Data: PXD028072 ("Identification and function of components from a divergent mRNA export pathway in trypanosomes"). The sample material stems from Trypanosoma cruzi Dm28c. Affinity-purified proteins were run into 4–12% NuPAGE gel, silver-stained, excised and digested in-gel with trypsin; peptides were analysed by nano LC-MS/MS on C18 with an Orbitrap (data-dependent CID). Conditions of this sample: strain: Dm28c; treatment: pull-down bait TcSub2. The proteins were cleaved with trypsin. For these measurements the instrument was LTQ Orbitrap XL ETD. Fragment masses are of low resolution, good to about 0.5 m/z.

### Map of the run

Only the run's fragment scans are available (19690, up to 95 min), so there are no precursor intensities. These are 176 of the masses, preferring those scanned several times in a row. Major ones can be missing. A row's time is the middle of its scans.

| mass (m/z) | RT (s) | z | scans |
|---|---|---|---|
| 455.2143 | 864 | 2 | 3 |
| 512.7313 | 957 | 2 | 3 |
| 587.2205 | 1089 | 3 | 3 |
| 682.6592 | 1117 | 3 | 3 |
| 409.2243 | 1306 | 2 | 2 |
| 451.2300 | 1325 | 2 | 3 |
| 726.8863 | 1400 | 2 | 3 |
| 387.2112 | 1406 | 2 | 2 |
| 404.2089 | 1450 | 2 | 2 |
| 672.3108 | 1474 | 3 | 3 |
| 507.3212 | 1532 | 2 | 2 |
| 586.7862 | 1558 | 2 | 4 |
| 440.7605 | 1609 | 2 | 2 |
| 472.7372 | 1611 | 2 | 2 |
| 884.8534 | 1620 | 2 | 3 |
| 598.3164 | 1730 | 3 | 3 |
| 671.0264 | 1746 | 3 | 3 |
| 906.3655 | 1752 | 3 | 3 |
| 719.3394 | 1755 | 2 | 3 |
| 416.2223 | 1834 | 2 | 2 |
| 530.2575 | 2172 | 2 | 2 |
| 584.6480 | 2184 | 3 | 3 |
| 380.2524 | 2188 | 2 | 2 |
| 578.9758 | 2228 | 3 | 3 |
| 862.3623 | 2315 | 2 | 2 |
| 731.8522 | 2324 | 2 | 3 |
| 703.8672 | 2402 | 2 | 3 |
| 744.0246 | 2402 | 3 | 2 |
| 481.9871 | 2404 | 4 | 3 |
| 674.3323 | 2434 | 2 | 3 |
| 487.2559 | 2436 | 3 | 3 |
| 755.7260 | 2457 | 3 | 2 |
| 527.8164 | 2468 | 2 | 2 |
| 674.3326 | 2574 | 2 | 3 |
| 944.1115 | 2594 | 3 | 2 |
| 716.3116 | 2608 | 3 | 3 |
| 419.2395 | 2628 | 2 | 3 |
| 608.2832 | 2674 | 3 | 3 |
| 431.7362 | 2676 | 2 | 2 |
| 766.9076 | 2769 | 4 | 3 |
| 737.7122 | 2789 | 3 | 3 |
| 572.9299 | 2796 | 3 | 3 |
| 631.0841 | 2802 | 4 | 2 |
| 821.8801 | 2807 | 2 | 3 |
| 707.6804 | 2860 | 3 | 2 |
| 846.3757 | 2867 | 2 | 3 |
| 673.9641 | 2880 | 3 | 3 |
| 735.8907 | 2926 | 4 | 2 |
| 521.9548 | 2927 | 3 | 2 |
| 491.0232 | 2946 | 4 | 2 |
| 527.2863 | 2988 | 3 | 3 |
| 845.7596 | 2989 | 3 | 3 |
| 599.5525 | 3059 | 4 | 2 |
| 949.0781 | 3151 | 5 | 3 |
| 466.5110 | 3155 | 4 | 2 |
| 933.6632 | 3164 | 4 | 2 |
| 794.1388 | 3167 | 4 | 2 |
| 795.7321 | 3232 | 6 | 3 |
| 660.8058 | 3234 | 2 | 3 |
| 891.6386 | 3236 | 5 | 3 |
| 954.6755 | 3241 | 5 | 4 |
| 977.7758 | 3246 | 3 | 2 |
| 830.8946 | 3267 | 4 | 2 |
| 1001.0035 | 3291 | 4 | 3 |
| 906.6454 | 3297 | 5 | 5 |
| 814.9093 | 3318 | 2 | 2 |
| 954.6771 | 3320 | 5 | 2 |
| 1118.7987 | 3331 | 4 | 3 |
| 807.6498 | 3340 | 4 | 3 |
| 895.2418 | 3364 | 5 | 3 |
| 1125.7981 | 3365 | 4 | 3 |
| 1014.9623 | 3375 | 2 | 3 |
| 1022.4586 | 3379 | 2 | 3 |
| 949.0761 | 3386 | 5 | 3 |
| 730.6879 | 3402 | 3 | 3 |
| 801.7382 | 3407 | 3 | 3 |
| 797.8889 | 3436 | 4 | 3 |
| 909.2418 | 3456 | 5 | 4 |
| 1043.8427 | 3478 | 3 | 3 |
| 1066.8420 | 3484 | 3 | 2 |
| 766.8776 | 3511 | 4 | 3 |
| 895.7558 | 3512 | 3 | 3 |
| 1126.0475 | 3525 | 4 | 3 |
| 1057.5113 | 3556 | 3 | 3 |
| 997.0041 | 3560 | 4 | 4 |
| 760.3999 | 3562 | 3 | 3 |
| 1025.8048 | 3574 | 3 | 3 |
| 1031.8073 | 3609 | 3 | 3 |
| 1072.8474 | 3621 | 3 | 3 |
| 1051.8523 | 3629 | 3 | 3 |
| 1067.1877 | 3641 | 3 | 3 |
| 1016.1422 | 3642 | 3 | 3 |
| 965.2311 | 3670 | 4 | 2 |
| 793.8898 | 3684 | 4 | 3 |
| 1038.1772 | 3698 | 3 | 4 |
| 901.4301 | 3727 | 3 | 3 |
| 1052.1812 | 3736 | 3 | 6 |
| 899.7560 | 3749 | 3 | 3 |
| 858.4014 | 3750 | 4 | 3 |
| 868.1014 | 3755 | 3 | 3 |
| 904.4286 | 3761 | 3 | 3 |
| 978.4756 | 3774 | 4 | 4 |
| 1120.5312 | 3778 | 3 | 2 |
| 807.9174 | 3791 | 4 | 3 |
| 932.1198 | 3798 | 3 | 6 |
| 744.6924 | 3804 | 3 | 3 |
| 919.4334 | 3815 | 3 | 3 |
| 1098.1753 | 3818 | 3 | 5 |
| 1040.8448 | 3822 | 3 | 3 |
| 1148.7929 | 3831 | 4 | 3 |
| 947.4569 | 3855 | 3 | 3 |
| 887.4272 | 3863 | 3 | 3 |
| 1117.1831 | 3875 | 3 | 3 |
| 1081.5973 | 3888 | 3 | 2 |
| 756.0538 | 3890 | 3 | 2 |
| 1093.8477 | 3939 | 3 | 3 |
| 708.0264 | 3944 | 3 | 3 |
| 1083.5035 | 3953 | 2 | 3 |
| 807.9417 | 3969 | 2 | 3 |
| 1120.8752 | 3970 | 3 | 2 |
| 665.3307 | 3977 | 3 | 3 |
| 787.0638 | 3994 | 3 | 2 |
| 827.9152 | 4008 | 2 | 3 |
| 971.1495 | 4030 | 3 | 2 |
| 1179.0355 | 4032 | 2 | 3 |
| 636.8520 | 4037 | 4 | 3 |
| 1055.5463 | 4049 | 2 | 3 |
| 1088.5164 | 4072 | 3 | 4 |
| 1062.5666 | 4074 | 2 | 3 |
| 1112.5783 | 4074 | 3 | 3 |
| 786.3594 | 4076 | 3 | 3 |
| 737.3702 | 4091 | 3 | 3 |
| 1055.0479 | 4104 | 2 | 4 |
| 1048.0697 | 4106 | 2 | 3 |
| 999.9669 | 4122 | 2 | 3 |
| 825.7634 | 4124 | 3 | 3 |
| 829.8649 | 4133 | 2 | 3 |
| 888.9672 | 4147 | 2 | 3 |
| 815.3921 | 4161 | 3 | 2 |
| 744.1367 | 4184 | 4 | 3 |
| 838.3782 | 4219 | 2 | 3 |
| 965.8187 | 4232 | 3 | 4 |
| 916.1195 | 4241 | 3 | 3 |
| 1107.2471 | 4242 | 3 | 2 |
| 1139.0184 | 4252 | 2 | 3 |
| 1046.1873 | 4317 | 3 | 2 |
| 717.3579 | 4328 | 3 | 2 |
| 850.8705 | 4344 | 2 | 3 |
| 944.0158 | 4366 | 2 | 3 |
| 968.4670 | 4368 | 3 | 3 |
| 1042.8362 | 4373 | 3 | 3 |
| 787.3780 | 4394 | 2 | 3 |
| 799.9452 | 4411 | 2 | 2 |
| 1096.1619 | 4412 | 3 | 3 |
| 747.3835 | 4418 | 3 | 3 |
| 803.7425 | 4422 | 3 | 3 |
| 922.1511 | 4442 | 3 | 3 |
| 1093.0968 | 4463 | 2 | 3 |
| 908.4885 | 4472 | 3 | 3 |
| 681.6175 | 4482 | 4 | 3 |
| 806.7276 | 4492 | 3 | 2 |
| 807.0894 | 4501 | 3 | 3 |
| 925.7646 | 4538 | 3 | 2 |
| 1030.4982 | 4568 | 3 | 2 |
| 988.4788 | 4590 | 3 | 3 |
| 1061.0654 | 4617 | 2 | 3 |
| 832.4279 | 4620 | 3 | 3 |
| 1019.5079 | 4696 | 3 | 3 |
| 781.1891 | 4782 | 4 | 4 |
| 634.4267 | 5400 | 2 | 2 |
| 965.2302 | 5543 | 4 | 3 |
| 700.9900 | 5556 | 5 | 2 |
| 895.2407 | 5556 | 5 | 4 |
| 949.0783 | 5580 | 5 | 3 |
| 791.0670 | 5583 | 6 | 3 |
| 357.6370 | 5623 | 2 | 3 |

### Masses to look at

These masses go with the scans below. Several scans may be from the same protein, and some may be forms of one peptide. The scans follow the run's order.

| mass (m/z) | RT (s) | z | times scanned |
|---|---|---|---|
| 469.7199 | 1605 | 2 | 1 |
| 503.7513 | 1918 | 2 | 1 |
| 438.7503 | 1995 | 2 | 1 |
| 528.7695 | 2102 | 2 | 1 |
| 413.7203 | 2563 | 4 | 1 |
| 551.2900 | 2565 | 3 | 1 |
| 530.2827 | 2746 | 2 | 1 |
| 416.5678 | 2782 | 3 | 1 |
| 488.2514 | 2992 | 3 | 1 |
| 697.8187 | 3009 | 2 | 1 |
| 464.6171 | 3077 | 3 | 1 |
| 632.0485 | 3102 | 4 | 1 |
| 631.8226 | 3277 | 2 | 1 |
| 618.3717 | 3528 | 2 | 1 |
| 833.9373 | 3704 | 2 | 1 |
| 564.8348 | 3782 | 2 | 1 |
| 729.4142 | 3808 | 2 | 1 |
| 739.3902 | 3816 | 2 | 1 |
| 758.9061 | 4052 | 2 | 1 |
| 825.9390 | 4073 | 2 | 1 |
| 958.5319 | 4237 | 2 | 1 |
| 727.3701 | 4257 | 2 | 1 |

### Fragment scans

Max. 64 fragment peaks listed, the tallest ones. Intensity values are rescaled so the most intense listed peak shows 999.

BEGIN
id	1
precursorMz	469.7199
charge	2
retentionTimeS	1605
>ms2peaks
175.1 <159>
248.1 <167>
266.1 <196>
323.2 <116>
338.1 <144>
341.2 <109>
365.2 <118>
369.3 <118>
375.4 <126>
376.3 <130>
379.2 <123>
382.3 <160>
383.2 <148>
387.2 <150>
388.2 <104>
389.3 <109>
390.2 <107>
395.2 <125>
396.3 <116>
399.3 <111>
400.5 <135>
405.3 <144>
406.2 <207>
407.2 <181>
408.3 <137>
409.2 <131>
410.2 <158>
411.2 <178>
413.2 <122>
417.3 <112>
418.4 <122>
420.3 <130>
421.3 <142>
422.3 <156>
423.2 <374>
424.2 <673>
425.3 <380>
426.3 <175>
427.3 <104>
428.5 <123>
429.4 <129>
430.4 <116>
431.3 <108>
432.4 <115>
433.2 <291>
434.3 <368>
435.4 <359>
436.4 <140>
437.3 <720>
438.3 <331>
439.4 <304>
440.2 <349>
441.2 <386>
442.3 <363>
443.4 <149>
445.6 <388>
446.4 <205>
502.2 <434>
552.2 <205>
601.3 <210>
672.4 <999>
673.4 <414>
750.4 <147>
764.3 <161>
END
Peak assignments:
m/z 175.1: y1
m/z 338.1: y2
m/z 369.3: b3-H2O
m/z 387.2: b3
m/z 437.3: y3
m/z 502.2: b4
m/z 552.2: y4
m/z 601.3: b5
m/z 764.3: b6
Top hit: S[Formyl]RDDVYR
Certainty: 15%
Runners-up: [Formyl]-SRDDVYR, 10%

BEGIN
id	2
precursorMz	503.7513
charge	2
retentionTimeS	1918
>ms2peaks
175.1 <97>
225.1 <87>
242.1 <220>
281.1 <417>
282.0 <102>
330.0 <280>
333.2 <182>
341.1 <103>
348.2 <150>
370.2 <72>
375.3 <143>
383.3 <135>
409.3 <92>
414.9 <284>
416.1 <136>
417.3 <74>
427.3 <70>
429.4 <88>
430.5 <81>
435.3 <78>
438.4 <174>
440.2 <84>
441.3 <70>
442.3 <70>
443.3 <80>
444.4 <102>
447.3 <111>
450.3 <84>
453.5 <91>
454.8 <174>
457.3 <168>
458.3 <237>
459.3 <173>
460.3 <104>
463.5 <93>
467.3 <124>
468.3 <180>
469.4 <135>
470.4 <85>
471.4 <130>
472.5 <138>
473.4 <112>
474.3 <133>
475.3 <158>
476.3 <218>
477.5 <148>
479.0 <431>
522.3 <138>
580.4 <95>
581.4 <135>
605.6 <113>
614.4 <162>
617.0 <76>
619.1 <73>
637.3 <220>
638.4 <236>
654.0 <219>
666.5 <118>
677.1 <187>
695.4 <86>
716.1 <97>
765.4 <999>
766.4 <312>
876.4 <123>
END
Peak assignments:
m/z 175.1: y1
m/z 225.1: b2-NH3
m/z 242.1: b2
m/z 370.2: b3
m/z 375.3: y3
m/z 383.3: y6 2+
m/z 447.3: y7 2+
m/z 467.3: b4-H2O
m/z 468.3: b4-NH3
m/z 522.3: y4
m/z 614.4: b5-H2O
m/z 637.3: y5
m/z 765.4: y6
m/z 766.4: y6 iso1
m/z 876.4: y7-NH3
Top hit: LQQDFAER
Certainty: 95%

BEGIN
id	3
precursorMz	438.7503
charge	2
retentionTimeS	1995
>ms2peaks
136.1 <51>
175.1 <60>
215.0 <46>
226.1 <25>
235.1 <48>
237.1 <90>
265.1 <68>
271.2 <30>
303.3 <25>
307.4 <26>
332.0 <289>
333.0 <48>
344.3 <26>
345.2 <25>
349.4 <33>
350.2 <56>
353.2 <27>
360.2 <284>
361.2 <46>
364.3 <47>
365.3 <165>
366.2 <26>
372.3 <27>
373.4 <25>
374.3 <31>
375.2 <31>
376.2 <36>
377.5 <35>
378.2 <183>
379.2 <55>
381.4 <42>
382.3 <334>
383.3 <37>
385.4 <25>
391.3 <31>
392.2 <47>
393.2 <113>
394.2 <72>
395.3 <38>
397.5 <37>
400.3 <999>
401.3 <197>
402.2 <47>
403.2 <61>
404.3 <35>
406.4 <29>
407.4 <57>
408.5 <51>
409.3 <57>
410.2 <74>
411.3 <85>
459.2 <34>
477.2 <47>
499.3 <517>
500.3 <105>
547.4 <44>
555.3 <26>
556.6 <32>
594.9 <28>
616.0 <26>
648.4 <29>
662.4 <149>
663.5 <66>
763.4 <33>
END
Peak assignments:
m/z 136.1: imm(Y)
m/z 175.1: y1
m/z 303.3: y2
m/z 332.0: y5 2+
m/z 350.2: a3
m/z 360.2: b3-H2O
m/z 361.2: b3-H2O iso1
m/z 378.2: b3
m/z 379.2: b3 iso1
m/z 382.3: y6 2+ or y3-H2O
m/z 400.3: y3
m/z 401.3: y3 iso1
m/z 459.2: b4-H2O
m/z 477.2: b4
m/z 499.3: y4
m/z 500.3: y4 iso1
m/z 662.4: y5
m/z 663.5: y5 iso1
m/z 763.4: y6
Top hit: [Acetyl]-ATYVPKR
Certainty: 99%

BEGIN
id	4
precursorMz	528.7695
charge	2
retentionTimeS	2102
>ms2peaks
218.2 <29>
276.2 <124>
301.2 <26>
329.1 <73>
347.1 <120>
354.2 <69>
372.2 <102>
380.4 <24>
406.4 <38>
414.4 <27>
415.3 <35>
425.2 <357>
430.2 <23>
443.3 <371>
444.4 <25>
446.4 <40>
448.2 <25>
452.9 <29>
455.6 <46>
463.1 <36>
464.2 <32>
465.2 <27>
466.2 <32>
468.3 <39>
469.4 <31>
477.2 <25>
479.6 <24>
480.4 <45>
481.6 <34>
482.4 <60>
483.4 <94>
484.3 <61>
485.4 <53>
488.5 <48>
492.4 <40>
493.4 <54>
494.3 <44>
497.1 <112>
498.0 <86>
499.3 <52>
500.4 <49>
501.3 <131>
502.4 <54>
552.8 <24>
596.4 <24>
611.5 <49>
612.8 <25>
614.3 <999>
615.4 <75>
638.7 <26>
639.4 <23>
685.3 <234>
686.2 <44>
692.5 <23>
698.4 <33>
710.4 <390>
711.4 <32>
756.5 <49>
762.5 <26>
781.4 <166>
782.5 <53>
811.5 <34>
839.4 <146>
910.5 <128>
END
Peak assignments:
m/z 218.2: y2
m/z 301.2: b4
m/z 329.1: y3-H2O
m/z 347.1: y3
m/z 354.2: b5-H2O
m/z 372.2: b5
m/z 425.2: b6-H2O
m/z 443.3: b6
m/z 444.4: b6 iso1
m/z 499.3: y5-H2O
m/z 596.4: y6-H2O
m/z 611.5: b8
m/z 614.3: y6
m/z 615.4: y6 iso1
m/z 685.3: y7
m/z 686.2: y7 iso1
m/z 692.5: b9-H2O
m/z 710.4: b9
m/z 711.4: b9 iso1
m/z 756.5: y8
m/z 839.4: b10
m/z 910.5: b11
Top hit: TGAAAAPAVEAQ
Certainty: 99%

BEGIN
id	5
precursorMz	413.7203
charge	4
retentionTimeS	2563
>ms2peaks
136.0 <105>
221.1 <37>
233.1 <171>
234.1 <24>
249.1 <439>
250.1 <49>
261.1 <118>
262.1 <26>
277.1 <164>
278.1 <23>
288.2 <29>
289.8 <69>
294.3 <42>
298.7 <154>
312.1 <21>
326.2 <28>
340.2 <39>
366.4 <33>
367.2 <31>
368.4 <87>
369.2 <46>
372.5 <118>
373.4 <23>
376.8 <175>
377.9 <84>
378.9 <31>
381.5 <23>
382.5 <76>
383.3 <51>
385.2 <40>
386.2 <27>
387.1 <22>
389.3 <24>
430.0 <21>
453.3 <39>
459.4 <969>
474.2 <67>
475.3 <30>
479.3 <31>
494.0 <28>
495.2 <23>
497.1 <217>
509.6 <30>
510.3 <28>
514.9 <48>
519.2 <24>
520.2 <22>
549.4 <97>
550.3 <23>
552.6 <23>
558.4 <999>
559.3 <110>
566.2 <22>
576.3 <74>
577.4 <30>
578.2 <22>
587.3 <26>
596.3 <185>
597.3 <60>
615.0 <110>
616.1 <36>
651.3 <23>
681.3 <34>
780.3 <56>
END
Peak assignments:
m/z 136.0: imm(Y)
m/z 249.1: a2
m/z 277.1: b2
m/z 298.7: y5 2+
m/z 372.5: y10 3+
m/z 385.2: y3
m/z 459.4: y12 3+
m/z 549.4: y10-H2O 2+
m/z 558.4: y10 2+
m/z 596.3: y5
m/z 597.3: y5 iso1
m/z 615.0: y11 2+
Top hit: YLFLPHDAVPNTHK
Certainty: 99%

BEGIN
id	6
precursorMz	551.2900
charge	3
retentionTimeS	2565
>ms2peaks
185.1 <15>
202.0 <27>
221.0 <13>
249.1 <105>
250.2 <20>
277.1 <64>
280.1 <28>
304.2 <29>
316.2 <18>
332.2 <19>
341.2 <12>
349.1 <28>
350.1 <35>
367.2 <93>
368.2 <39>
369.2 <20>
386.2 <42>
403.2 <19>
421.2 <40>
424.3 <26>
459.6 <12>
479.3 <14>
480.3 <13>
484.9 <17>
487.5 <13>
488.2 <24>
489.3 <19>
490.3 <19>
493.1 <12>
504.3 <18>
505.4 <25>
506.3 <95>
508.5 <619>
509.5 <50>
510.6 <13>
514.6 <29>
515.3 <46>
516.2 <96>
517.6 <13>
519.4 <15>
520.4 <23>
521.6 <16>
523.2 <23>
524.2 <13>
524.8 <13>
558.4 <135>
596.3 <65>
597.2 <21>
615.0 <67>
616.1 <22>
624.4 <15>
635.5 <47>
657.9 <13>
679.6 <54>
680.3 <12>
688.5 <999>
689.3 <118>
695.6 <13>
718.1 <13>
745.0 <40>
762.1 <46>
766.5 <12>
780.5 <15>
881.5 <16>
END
The same neutral mass as scan 5, in a different charge state and at about the same time. The peaks in common include scan 5's b2, y5, y10 2+ and y11 2+.
Peak assignments:
m/z 249.1: a2
m/z 277.1: b2
m/z 367.2: y3-H2O
m/z 386.2: b6 2+
m/z 424.3: b3
m/z 558.4: y10 2+
m/z 596.3: y5
m/z 597.2: y5 iso1
m/z 615.0: y11 2+
m/z 688.5: y12 2+
Top hit: YLFLPHDAVPNTHK
Certainty: 99%

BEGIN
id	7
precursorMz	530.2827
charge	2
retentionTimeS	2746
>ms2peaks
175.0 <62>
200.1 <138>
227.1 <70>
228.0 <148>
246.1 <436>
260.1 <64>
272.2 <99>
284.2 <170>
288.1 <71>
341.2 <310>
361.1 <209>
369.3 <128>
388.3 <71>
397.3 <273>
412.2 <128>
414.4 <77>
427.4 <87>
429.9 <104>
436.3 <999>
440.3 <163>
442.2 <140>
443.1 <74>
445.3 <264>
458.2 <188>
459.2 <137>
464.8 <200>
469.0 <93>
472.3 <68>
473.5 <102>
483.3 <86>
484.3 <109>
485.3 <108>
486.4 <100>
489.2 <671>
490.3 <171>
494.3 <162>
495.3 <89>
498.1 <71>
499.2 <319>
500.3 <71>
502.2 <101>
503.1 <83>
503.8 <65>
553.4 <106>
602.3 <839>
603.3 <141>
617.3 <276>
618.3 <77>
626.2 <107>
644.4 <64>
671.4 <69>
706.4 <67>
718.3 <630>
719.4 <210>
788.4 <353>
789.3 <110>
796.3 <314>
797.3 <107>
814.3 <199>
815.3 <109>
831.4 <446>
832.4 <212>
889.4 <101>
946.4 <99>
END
Peak assignments:
m/z 175.0: y1
m/z 228.0: y2-H2O
m/z 246.1: y2
m/z 272.2: b3
m/z 361.1: y3
m/z 440.3: b4-H2O
m/z 445.3: y7 2+
m/z 458.2: b4
m/z 472.3: y4-NH3
m/z 489.2: y4
m/z 490.3: y4 iso1
m/z 553.4: b5-H2O
m/z 602.3: y5
m/z 603.3: y5 iso1
m/z 671.4: a6
m/z 788.4: y6
m/z 789.3: y6 iso1
m/z 796.3: b7-H2O
m/z 814.3: b7
m/z 815.3: b7 iso1
m/z 889.4: y7
m/z 946.4: y8
Top hit: IGTWLQDAR
Certainty: 99%

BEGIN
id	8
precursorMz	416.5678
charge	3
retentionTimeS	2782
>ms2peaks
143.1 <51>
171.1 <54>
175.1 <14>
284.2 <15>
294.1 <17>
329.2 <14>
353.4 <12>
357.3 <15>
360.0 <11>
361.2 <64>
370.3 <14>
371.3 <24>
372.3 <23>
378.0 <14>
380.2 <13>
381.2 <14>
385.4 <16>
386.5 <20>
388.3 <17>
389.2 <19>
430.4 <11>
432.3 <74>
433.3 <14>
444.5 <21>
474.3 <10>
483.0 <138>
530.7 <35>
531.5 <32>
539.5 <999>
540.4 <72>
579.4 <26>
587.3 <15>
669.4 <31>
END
Peak assignments:
m/z 143.1: a2
m/z 171.1: b2
m/z 361.2: y2
m/z 432.3: y3
m/z 433.3: y3 iso1
m/z 444.5: b8 2+
m/z 483.0: y7 2+
m/z 539.5: y8 2+
m/z 579.4: y4
m/z 669.4: b6
Top hit: GLIKEQFAWR
Certainty: 99%

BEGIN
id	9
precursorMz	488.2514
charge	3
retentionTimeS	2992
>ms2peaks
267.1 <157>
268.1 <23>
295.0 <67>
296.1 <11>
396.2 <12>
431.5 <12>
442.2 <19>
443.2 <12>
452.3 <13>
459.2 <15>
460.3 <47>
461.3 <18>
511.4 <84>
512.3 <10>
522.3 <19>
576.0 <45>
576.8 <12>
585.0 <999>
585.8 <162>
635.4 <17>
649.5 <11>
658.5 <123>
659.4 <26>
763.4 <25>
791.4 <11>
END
Peak assignments:
m/z 267.1: a2
m/z 295.0: b2
m/z 511.4: y9 2+
m/z 576.0: y10-H2O 2+
m/z 585.0: y10 2+
m/z 658.5: y11 2+
Top hit: FFFTEGVISC[Carbamidomethyl]KK
Certainty: 99%

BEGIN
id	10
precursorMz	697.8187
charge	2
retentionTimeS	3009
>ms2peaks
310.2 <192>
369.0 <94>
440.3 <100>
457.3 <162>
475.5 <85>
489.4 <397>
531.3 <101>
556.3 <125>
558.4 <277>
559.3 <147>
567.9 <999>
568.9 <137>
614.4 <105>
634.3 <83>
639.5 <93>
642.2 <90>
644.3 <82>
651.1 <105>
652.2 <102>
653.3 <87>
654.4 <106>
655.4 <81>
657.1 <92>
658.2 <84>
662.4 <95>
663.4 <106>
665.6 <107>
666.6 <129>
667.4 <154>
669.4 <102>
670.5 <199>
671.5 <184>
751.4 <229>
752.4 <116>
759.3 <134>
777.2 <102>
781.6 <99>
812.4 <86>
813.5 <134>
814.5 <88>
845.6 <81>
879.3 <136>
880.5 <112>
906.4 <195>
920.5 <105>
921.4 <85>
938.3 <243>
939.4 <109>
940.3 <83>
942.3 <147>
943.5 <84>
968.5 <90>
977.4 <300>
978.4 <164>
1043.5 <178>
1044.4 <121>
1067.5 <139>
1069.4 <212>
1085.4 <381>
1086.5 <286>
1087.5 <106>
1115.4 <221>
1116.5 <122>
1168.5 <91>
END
Peak assignments:
m/z 310.2: y2
m/z 457.3: y3
m/z 556.3: y4
m/z 813.5: y6
m/z 814.5: y6 iso1
m/z 938.3: b8
m/z 939.4: b8 iso1
m/z 942.3: y7
m/z 943.5: y7 iso1
m/z 1043.5: y8
m/z 1044.4: y8 iso1
m/z 1067.5: b9-H2O
m/z 1085.4: b9
m/z 1086.5: b9 iso1
Top hit: MGYTEEQVFKY
Certainty: 99%

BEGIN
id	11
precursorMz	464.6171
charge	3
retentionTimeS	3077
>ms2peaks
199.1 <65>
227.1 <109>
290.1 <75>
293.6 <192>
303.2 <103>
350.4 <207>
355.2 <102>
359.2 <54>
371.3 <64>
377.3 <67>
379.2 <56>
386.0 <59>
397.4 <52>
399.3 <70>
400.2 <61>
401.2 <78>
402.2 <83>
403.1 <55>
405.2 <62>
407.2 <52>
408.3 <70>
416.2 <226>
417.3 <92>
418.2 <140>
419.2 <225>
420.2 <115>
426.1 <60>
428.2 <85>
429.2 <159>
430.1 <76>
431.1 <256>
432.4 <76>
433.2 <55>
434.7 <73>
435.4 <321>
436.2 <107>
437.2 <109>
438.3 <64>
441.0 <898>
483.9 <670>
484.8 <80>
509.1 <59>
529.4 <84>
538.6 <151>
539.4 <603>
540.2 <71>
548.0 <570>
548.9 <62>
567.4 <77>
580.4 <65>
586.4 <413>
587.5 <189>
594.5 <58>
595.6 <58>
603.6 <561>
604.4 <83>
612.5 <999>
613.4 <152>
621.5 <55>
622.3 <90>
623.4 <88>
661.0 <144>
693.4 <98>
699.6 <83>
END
Peak assignments:
m/z 293.6: y5 2+
m/z 303.2: y2
m/z 350.4: y6 2+
m/z 416.2: y3
m/z 426.1: b4
m/z 441.0: y12 3+
m/z 483.9: y9 2+
m/z 529.4: y4
m/z 548.0: y10 2+
m/z 586.4: y5
m/z 587.5: y5 iso1
m/z 612.5: y11 2+
m/z 661.0: y12 2+
m/z 693.4: b7
m/z 699.6: y6
Top hit: APEQGPLLGLLKR
Certainty: 99%

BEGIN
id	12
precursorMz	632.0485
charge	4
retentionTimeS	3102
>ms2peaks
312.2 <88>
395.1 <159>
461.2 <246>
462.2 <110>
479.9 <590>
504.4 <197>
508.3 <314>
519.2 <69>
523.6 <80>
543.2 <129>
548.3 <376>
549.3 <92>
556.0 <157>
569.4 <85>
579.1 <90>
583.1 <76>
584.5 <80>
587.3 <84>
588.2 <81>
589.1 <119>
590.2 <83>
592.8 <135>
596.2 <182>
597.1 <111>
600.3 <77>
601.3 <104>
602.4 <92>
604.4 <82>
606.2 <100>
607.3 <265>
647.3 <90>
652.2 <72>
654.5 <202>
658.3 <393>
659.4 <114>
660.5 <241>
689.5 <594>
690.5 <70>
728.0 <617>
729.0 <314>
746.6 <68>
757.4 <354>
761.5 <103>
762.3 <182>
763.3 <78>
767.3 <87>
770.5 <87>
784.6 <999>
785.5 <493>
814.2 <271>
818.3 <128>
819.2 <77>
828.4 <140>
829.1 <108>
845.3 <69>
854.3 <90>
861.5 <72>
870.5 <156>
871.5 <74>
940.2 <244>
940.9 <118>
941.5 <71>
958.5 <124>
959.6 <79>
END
Peak assignments:
m/z 461.2: y4
m/z 479.9: y9 2+
m/z 548.3: y5
m/z 549.3: y5 iso1
m/z 647.3: y6
m/z 654.5: b12 2+
m/z 728.0: b13 2+
m/z 761.5: y14 2+ or b6
m/z 762.3: y7
m/z 763.3: y7 iso1
m/z 784.6: b14 2+ or b22 3+
m/z 818.3: b7
m/z 854.3: y16 2+
m/z 940.2: b17 2+
m/z 941.5: y9-NH3
m/z 958.5: y9
m/z 959.6: y9 iso1
Top hit: IMHLEHGADSTDFLPVDVSGNDR
Certainty: 99%

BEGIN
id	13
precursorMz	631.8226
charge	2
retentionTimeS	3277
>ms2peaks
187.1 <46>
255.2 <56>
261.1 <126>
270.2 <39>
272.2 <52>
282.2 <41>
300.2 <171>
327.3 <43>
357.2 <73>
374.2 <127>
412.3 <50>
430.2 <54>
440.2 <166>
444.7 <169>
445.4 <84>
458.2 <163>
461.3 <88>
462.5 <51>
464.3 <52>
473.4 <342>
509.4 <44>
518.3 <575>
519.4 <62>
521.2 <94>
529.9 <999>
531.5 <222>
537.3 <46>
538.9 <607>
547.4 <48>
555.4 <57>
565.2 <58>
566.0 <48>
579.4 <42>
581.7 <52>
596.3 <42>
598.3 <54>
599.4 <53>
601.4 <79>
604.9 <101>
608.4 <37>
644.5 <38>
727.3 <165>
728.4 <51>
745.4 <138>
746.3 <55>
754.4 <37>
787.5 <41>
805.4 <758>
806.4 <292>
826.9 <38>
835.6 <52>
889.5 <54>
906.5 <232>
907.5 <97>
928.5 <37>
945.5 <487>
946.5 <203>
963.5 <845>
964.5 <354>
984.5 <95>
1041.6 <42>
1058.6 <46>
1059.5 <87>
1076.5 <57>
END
Peak assignments:
m/z 261.1: y3
m/z 272.2: a3
m/z 282.2: b3-H2O
m/z 300.2: b3
m/z 374.2: y4
m/z 430.2: a5
m/z 440.2: b5-H2O
m/z 444.7: y9-H2O 2+
m/z 458.2: b5
m/z 461.3: y5
m/z 473.4: y10-H2O 2+
m/z 518.3: y6
m/z 519.4: y6 iso1
m/z 529.9: y11-H2O 2+
m/z 538.9: y11 2+
m/z 601.4: y7-H2O
m/z 727.3: b7-H2O
m/z 728.4: b7-H2O iso1
m/z 745.4: b7
m/z 746.3: b7 iso1
m/z 787.5: y8-H2O
m/z 805.4: y8
m/z 806.4: y8 iso1
m/z 906.5: y9
m/z 907.5: y9 iso1
m/z 963.5: y10
m/z 964.5: y10 iso1
m/z 984.5: b10-H2O
m/z 1041.6: b11-H2O
m/z 1058.6: y11-H2O
m/z 1059.5: b11
m/z 1076.5: y11
Top hit: DALGTWTGSLGGK
Certainty: 99%

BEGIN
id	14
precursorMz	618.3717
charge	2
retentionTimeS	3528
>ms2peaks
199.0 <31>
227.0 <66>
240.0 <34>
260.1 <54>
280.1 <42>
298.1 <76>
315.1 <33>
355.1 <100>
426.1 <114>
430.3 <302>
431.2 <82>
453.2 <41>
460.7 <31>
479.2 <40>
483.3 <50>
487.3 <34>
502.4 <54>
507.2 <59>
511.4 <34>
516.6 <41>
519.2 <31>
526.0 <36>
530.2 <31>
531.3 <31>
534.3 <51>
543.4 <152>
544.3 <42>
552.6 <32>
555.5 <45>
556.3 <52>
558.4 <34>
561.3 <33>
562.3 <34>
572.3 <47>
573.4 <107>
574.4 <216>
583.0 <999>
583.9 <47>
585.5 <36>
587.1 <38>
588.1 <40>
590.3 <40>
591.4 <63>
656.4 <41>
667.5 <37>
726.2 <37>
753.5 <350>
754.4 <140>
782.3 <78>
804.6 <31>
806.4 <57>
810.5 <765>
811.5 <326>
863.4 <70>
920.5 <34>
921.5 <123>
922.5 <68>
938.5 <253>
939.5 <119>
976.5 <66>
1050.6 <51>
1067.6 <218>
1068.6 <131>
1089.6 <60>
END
Relative to scan 11, this peptide measures about 156.10 Da lighter. Recurring here: that scan's b4. Shifted by that mass, divided by the ion's charge: scan 11's y3 to 260.1 (y2 here), y5 to 430.3 (y4 here), y6 to 543.4 (y5 here), y11 2+ to 534.3 (y10 2+ here), y12 2+ to 583.0 (y11 2+ here).
Peak assignments:
m/z 260.1: y2
m/z 280.1: b3-H2O
m/z 298.1: b3
m/z 426.1: b4
m/z 430.3: y4
m/z 431.2: y4 iso1
m/z 534.3: y10 2+
m/z 543.4: y5
m/z 544.3: y5 iso1
m/z 562.3: b6-H2O
m/z 583.0: y11 2+
m/z 656.4: y6
m/z 753.5: y7
m/z 754.4: y7 iso1
m/z 806.4: b8
m/z 810.5: y8
m/z 811.5: y8 iso1
m/z 863.4: b9
m/z 920.5: y9-H2O
m/z 921.5: y9-NH3
m/z 922.5: y9-NH3 iso1
m/z 938.5: y9
m/z 939.5: y9 iso1
m/z 976.5: b10
m/z 1050.6: y10-NH3
m/z 1067.6: y10
m/z 1068.6: y10 iso1
m/z 1089.6: b11
Top hit: APEQGPLLGLLK
Certainty: 99%

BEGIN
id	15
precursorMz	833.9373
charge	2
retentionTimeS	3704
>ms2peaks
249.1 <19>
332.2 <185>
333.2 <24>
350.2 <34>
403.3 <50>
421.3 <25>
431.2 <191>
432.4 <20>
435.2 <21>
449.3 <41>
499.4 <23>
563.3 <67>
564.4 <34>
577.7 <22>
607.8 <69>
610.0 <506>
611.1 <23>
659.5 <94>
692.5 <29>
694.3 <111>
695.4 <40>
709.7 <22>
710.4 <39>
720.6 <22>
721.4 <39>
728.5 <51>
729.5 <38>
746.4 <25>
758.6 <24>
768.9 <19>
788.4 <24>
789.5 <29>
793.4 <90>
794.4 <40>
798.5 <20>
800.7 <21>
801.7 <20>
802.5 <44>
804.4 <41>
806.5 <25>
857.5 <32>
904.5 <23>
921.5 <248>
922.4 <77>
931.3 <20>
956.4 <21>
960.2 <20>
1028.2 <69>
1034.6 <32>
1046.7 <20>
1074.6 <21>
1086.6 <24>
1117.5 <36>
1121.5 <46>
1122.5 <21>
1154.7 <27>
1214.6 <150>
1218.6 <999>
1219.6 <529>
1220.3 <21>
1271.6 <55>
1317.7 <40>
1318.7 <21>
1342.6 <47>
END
Peak assignments:
m/z 249.1: b2
m/z 332.2: b3-H2O
m/z 350.2: b3
m/z 421.3: a4
m/z 431.2: b4-H2O
m/z 435.2: y3
m/z 449.3: b4
m/z 563.3: y4
m/z 610.0: y10 2+
m/z 659.5: y11 2+
m/z 694.3: y5
m/z 695.4: y5 iso1
m/z 728.5: b7-H2O
m/z 746.4: b7
m/z 793.4: y6
m/z 794.4: y6 iso1
m/z 857.5: b8-NH3
m/z 904.5: y7-NH3
m/z 921.5: y7
m/z 922.4: y7 iso1
m/z 1034.6: y8
m/z 1086.6: b10-H2O
m/z 1121.5: y9
m/z 1122.5: y9 iso1
m/z 1214.6: b11-H2O
m/z 1218.6: y10
m/z 1219.6: y10 iso1
Top hit: TFTVPSIQVMQLM[Oxidation]R
Certainty: 99%

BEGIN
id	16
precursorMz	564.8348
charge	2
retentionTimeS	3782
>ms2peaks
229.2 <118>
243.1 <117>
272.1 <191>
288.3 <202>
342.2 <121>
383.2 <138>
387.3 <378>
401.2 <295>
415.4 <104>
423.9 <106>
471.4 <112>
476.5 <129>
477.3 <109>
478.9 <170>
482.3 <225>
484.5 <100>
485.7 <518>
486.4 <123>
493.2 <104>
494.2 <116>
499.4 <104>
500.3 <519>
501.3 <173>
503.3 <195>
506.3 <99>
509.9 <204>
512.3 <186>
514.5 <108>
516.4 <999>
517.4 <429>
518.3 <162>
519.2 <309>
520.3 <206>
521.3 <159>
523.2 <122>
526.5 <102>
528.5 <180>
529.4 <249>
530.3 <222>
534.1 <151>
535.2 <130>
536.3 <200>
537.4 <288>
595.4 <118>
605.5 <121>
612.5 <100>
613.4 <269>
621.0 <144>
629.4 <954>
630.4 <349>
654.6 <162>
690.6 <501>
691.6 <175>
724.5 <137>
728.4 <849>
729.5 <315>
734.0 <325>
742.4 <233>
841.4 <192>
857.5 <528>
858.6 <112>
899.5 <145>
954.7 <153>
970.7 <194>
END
Peak assignments:
m/z 272.1: b3
m/z 288.3: y2
m/z 383.2: b4-H2O
m/z 387.3: y3
m/z 401.2: b4
m/z 482.3: b5-H2O
m/z 485.7: y8 2+
m/z 500.3: b5
m/z 501.3: b5 iso1
m/z 516.4: y4
m/z 517.4: y4 iso1
m/z 595.4: b6-H2O
m/z 613.4: b6
m/z 629.4: y5
m/z 630.4: y5 iso1
m/z 728.4: y6
m/z 729.5: y6 iso1
m/z 742.4: b7
m/z 841.4: b8
m/z 857.5: y7
m/z 858.6: y7 iso1
m/z 954.7: b9
m/z 970.7: y8
Top hit: SALEVLEVLR
Certainty: 99%

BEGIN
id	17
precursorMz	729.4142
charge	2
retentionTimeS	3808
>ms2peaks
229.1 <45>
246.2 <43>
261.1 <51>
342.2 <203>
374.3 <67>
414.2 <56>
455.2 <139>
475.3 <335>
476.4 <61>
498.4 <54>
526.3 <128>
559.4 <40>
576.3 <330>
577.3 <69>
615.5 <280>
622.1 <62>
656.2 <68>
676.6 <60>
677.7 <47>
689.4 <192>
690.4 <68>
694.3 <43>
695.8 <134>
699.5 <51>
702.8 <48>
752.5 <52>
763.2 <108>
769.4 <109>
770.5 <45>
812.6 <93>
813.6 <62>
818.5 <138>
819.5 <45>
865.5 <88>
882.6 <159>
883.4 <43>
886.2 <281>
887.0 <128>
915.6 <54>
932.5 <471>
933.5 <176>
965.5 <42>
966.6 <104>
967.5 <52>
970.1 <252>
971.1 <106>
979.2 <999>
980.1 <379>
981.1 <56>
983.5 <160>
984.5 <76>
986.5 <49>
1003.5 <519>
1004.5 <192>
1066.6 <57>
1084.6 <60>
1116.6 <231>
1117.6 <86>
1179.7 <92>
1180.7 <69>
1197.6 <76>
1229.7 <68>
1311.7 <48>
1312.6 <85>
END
Peak assignments:
m/z 229.1: b2
m/z 261.1: y2
m/z 342.2: b3
m/z 374.3: y3
m/z 455.2: b4
m/z 475.3: y4
m/z 476.4: y4 iso1
m/z 498.4: a5
m/z 526.3: b5
m/z 576.3: y5
m/z 577.3: y5 iso1
m/z 615.5: y11 2+
m/z 689.4: y6
m/z 690.4: y6 iso1
m/z 752.5: b7-NH3
m/z 769.4: b7
m/z 770.5: b7 iso1
m/z 818.5: y7
m/z 819.5: y7 iso1
m/z 865.5: b8-NH3
m/z 882.6: b8
m/z 883.4: b8 iso1
m/z 932.5: y8
m/z 933.5: y8 iso1
m/z 965.5: b9-H2O
m/z 966.6: b9-NH3
m/z 967.5: b9-NH3 iso1
m/z 983.5: b9
m/z 984.5: b9 iso1
m/z 986.5: y9-NH3
m/z 1003.5: y9
m/z 1004.5: y9 iso1
m/z 1066.6: b10-H2O
m/z 1084.6: b10
m/z 1116.6: y10
m/z 1117.6: y10 iso1
m/z 1179.7: b11-H2O
m/z 1197.6: b11
m/z 1229.7: y11
m/z 1311.7: b12
Top hit: DILLANELTTLNK
Certainty: 99%

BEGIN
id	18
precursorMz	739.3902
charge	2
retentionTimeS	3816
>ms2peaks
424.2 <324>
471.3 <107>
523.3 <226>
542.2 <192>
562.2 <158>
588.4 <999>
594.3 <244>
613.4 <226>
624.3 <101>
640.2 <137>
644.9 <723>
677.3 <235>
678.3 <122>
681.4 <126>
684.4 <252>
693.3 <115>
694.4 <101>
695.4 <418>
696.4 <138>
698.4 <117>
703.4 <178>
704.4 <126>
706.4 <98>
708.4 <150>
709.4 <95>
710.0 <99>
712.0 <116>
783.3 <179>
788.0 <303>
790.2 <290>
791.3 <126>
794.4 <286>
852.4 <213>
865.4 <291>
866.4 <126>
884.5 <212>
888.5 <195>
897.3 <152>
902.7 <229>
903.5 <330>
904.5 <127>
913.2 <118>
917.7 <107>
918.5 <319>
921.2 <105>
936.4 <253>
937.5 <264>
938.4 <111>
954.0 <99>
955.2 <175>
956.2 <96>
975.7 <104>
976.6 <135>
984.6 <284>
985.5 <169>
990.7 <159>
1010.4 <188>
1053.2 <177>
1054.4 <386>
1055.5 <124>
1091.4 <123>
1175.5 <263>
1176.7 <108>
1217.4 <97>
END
Peak assignments:
m/z 424.2: y3
m/z 471.3: b4
m/z 523.3: y4
m/z 542.2: b5
m/z 588.4: y12 2+
m/z 594.3: y5
m/z 613.4: b6
m/z 644.9: y13 2+
m/z 677.3: y6-H2O
m/z 684.4: b7
m/z 695.4: y6
m/z 696.4: y6 iso1
m/z 783.3: b8
m/z 794.4: y7
m/z 865.4: y8
m/z 884.5: b9
m/z 936.4: y9
m/z 937.5: b10-H2O
m/z 938.4: b10-H2O iso1
m/z 1054.4: b11
m/z 1055.5: b11 iso1
m/z 1175.5: y12
m/z 1176.7: y12 iso1
Top hit: [Acetyl]-M[Oxidation]LPAAAAVTAVYNK
Certainty: 99%

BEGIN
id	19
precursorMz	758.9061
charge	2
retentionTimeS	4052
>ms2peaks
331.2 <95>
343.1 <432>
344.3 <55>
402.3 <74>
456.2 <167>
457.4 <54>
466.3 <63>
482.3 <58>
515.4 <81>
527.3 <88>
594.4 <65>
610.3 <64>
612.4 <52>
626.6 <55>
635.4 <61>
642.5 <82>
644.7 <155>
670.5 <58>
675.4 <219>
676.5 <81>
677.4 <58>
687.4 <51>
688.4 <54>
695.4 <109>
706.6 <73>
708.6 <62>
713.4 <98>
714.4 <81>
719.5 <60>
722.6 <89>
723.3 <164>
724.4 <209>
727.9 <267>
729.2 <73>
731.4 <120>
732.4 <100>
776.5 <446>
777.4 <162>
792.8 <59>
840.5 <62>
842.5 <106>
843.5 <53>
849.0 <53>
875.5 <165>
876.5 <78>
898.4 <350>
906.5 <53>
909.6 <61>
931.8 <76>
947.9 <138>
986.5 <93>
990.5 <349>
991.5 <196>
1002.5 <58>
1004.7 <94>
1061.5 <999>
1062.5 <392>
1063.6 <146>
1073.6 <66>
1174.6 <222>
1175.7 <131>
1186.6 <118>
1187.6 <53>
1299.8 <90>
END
Peak assignments:
m/z 331.2: y3
m/z 343.1: b3
m/z 402.3: y4
m/z 456.2: b4
m/z 457.4: b4 iso1
m/z 515.4: y5
m/z 527.3: b5
m/z 642.5: b6
m/z 675.4: y6
m/z 676.5: y6 iso1
m/z 713.4: a7
m/z 723.3: b7-H2O
m/z 724.4: b7-NH3
m/z 776.5: y7
m/z 777.4: y7 iso1
m/z 842.5: b8
m/z 843.5: b8 iso1
m/z 875.5: y8
m/z 876.5: y8 iso1
m/z 990.5: y9
m/z 991.5: y9 iso1
m/z 1002.5: b9
m/z 1061.5: y10
m/z 1062.5: y10 iso1
m/z 1174.6: y11
m/z 1175.7: y11 iso1
m/z 1186.6: b11
m/z 1187.6: b11 iso1
m/z 1299.8: b12
Top hit: NDLIADVTC[Carbamidomethyl]IALAK
Certainty: 99%

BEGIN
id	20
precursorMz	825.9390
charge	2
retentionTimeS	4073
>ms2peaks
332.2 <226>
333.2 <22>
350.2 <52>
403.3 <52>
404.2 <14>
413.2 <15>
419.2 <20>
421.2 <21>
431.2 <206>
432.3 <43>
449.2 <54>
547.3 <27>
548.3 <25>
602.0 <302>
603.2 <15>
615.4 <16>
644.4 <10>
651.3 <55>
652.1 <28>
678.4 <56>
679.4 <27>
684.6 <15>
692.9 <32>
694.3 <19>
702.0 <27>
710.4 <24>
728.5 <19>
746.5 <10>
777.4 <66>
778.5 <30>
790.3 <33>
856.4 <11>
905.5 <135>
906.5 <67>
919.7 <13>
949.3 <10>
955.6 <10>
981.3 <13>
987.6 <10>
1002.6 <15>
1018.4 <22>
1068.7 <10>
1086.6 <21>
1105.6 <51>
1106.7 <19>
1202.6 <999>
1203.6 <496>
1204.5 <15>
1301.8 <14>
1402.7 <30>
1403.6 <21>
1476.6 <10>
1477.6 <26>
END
Compared with scan 15, the neutral mass is about 16.00 Da lighter. Recurring here: scan 15's b3 and b4. Moved by the same mass: that scan's y4 to 547.3, y5 to 678.4, y6 to 777.4, y7 to 905.5, y8 to 1018.4.
Peak assignments:
m/z 332.2: b3-H2O
m/z 350.2: b3
m/z 421.2: a4
m/z 431.2: b4-H2O
m/z 432.3: b4-H2O iso1
m/z 449.2: b4
m/z 547.3: y4
m/z 602.0: y10 2+
m/z 651.3: y11 2+
m/z 678.4: y5
m/z 679.4: y5 iso1
m/z 692.9: y12-H2O 2+
m/z 702.0: y12 2+
m/z 777.4: y6
m/z 778.5: y6 iso1
m/z 905.5: y7
m/z 906.5: y7 iso1
m/z 1018.4: y8
m/z 1086.6: b10-H2O
m/z 1105.6: y9
m/z 1106.7: y9 iso1
m/z 1202.6: y10
m/z 1203.6: y10 iso1
m/z 1402.7: y12
m/z 1403.6: y12 iso1
Top hit: TFTVPSIQVMQLMR
Certainty: 99%

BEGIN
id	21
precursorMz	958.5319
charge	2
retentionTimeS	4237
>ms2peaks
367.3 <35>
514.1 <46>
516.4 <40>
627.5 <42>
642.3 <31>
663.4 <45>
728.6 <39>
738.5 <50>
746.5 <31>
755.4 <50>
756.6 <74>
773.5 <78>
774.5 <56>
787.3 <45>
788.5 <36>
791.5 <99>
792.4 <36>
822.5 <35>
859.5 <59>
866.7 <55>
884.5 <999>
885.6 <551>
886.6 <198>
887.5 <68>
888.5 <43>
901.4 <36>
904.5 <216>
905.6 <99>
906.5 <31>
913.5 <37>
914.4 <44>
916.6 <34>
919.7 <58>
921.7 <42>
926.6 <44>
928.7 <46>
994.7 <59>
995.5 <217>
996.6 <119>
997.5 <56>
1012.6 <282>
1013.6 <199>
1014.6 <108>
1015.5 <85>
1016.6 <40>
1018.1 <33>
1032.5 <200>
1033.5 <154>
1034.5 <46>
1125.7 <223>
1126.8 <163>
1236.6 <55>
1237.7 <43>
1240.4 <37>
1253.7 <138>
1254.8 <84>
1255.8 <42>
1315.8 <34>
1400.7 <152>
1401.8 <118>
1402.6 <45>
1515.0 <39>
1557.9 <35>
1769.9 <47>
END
Peak assignments:
m/z 516.4: b5
m/z 627.5: y11 2+
m/z 663.4: b6
m/z 773.5: b7-H2O
m/z 787.3: y7
m/z 791.5: b7
m/z 792.4: b7 iso1
m/z 884.5: y8
m/z 885.6: y8 iso1
m/z 904.5: b8
m/z 905.6: b8 iso1
m/z 995.5: y9-NH3
m/z 996.6: y9-NH3 iso1
m/z 1012.6: y9
m/z 1013.6: y9 iso1
m/z 1032.5: b9
m/z 1033.5: b9 iso1
m/z 1125.7: y10
m/z 1126.8: y10 iso1
m/z 1236.6: y11-NH3
m/z 1237.7: y11-NH3 iso1
m/z 1253.7: y11
m/z 1254.8: y11 iso1
m/z 1400.7: y12
m/z 1401.8: y12 iso1
m/z 1557.9: b14
m/z 1769.9: b16
Top hit: MSALLFQLQPGEELLVK
Certainty: 99%

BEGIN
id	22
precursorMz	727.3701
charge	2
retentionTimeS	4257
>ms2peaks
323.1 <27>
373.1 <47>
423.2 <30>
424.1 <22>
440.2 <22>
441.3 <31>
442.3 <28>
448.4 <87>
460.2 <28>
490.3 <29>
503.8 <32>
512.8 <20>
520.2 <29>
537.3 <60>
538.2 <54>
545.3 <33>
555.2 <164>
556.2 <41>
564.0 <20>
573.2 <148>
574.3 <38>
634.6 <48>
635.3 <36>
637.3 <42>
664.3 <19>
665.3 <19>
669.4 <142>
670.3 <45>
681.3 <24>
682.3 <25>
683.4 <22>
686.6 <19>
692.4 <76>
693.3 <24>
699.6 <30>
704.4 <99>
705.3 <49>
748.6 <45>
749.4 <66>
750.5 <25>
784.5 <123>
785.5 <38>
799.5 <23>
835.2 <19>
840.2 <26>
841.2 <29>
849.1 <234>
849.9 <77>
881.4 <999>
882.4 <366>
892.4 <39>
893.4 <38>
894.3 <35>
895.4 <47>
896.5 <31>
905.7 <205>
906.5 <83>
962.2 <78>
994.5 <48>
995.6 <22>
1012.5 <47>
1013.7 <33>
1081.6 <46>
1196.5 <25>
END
Peak assignments:
m/z 373.1: b4
m/z 460.2: b5
m/z 490.3: y4
m/z 555.2: b6-H2O
m/z 556.2: b6-H2O iso1
m/z 573.2: b6
m/z 574.3: b6 iso1
m/z 637.3: y5
m/z 784.5: y6
m/z 785.5: y6 iso1
m/z 881.4: y7
m/z 882.4: y7 iso1
m/z 994.5: y8
m/z 995.6: y8 iso1
m/z 1081.6: y9
m/z 1196.5: y10
Top hit: SGLDSLPFFDSIR
Certainty: 99%

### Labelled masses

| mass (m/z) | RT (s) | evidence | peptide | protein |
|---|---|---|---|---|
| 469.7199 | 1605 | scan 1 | S[Formyl]RDDVYR (only a guess) | Putative 40S ribosomal protein S10 (A0A2V2VPK1), if the peptide is right |
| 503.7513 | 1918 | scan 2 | LQQDFAER | Cleavage and polyadenylation specificity factor (V5DM01) |
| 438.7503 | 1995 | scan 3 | [Acetyl]-ATYVPKR | Putative 40S ribosomal protein S10 (A0A2V2VPK1) |
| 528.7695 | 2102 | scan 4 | TGAAAAPAVEAQ | Putative 40S ribosomal protein S10 (A0A2V2VPK1) |
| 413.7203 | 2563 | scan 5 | YLFLPHDAVPNTHK | Putative 40S ribosomal protein S10 (A0A2V2VPK1) |
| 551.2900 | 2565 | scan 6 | YLFLPHDAVPNTHK | Putative 40S ribosomal protein S10 (A0A2V2VPK1) |
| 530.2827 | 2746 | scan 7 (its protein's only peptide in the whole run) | IGTWLQDAR | Ras-related protein Rab-14 (A0A2V2W9E7) (rests on one peptide) |
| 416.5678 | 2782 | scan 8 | GLIKEQFAWR | Putative 40S ribosomal protein S10 (A0A2V2VPK1) |
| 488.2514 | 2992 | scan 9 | FFFTEGVISC[Carbamidomethyl]KK | Putative 40S ribosomal protein S10 (A0A2V2VPK1) |
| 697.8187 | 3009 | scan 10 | MGYTEEQVFKY | Cytochrome-b5 reductase (V5DCP7) |
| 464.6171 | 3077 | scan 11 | APEQGPLLGLLKR | Cytochrome-b5 reductase (V5DCP7) |
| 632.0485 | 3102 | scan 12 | IMHLEHGADSTDFLPVDVSGNDR | Cleavage and polyadenylation specificity factor (V5DM01) |
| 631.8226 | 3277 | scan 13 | DALGTWTGSLGGK | Putative 40S ribosomal protein S10 (A0A2V2VPK1) |
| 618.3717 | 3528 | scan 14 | APEQGPLLGLLK | Cytochrome-b5 reductase (V5DCP7) |
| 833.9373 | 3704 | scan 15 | TFTVPSIQVMQLM[Oxidation]R | Putative 40S ribosomal protein S10 (A0A2V2VPK1) |
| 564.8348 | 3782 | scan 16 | SALEVLEVLR | Cleavage and polyadenylation specificity factor (V5DM01) |
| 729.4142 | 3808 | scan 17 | DILLANELTTLNK | Cytochrome-b5 reductase (V5DCP7) |
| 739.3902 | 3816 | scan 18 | [Acetyl]-M[Oxidation]LPAAAAVTAVYNK | Cleavage and polyadenylation specificity factor (V5DM01) |
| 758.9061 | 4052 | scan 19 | NDLIADVTC[Carbamidomethyl]IALAK | Cleavage and polyadenylation specificity factor (V5DM01) |
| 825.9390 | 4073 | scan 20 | TFTVPSIQVMQLMR | Putative 40S ribosomal protein S10 (A0A2V2VPK1) |
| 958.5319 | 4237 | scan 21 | MSALLFQLQPGEELLVK | Cytochrome-b5 reductase (V5DCP7) |
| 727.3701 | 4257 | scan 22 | SGLDSLPFFDSIR | Cleavage and polyadenylation specificity factor (V5DM01) |

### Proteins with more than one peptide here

- Scans 2, 12, 16, 18, 19 and 22: 6 peptides of Cleavage and polyadenylation specificity factor (TCDM_02835, V5DM01). These scans cover residues 1-14, 74-86, 458-465, 549-558 and 626-662 of its 762 residues.
- Scans 3, 4, 5, 6, 8, 9, 13, 15 and 20: 7 peptides of Putative 40S ribosomal protein S10 (C4B63_13g242, A0A2V2VPK1). These scans cover residues 2-8, 16-54, 60-69, 86-99 and 150-161 of its 161 residues. Scan 1 may belong here too.
- Scans 10, 11, 14, 17 and 21: 5 peptides of Cytochrome-b5 reductase (TCDM_06433, V5DCP7). These scans cover residues 1-17, 73-85 and 152-175 of its 175 residues.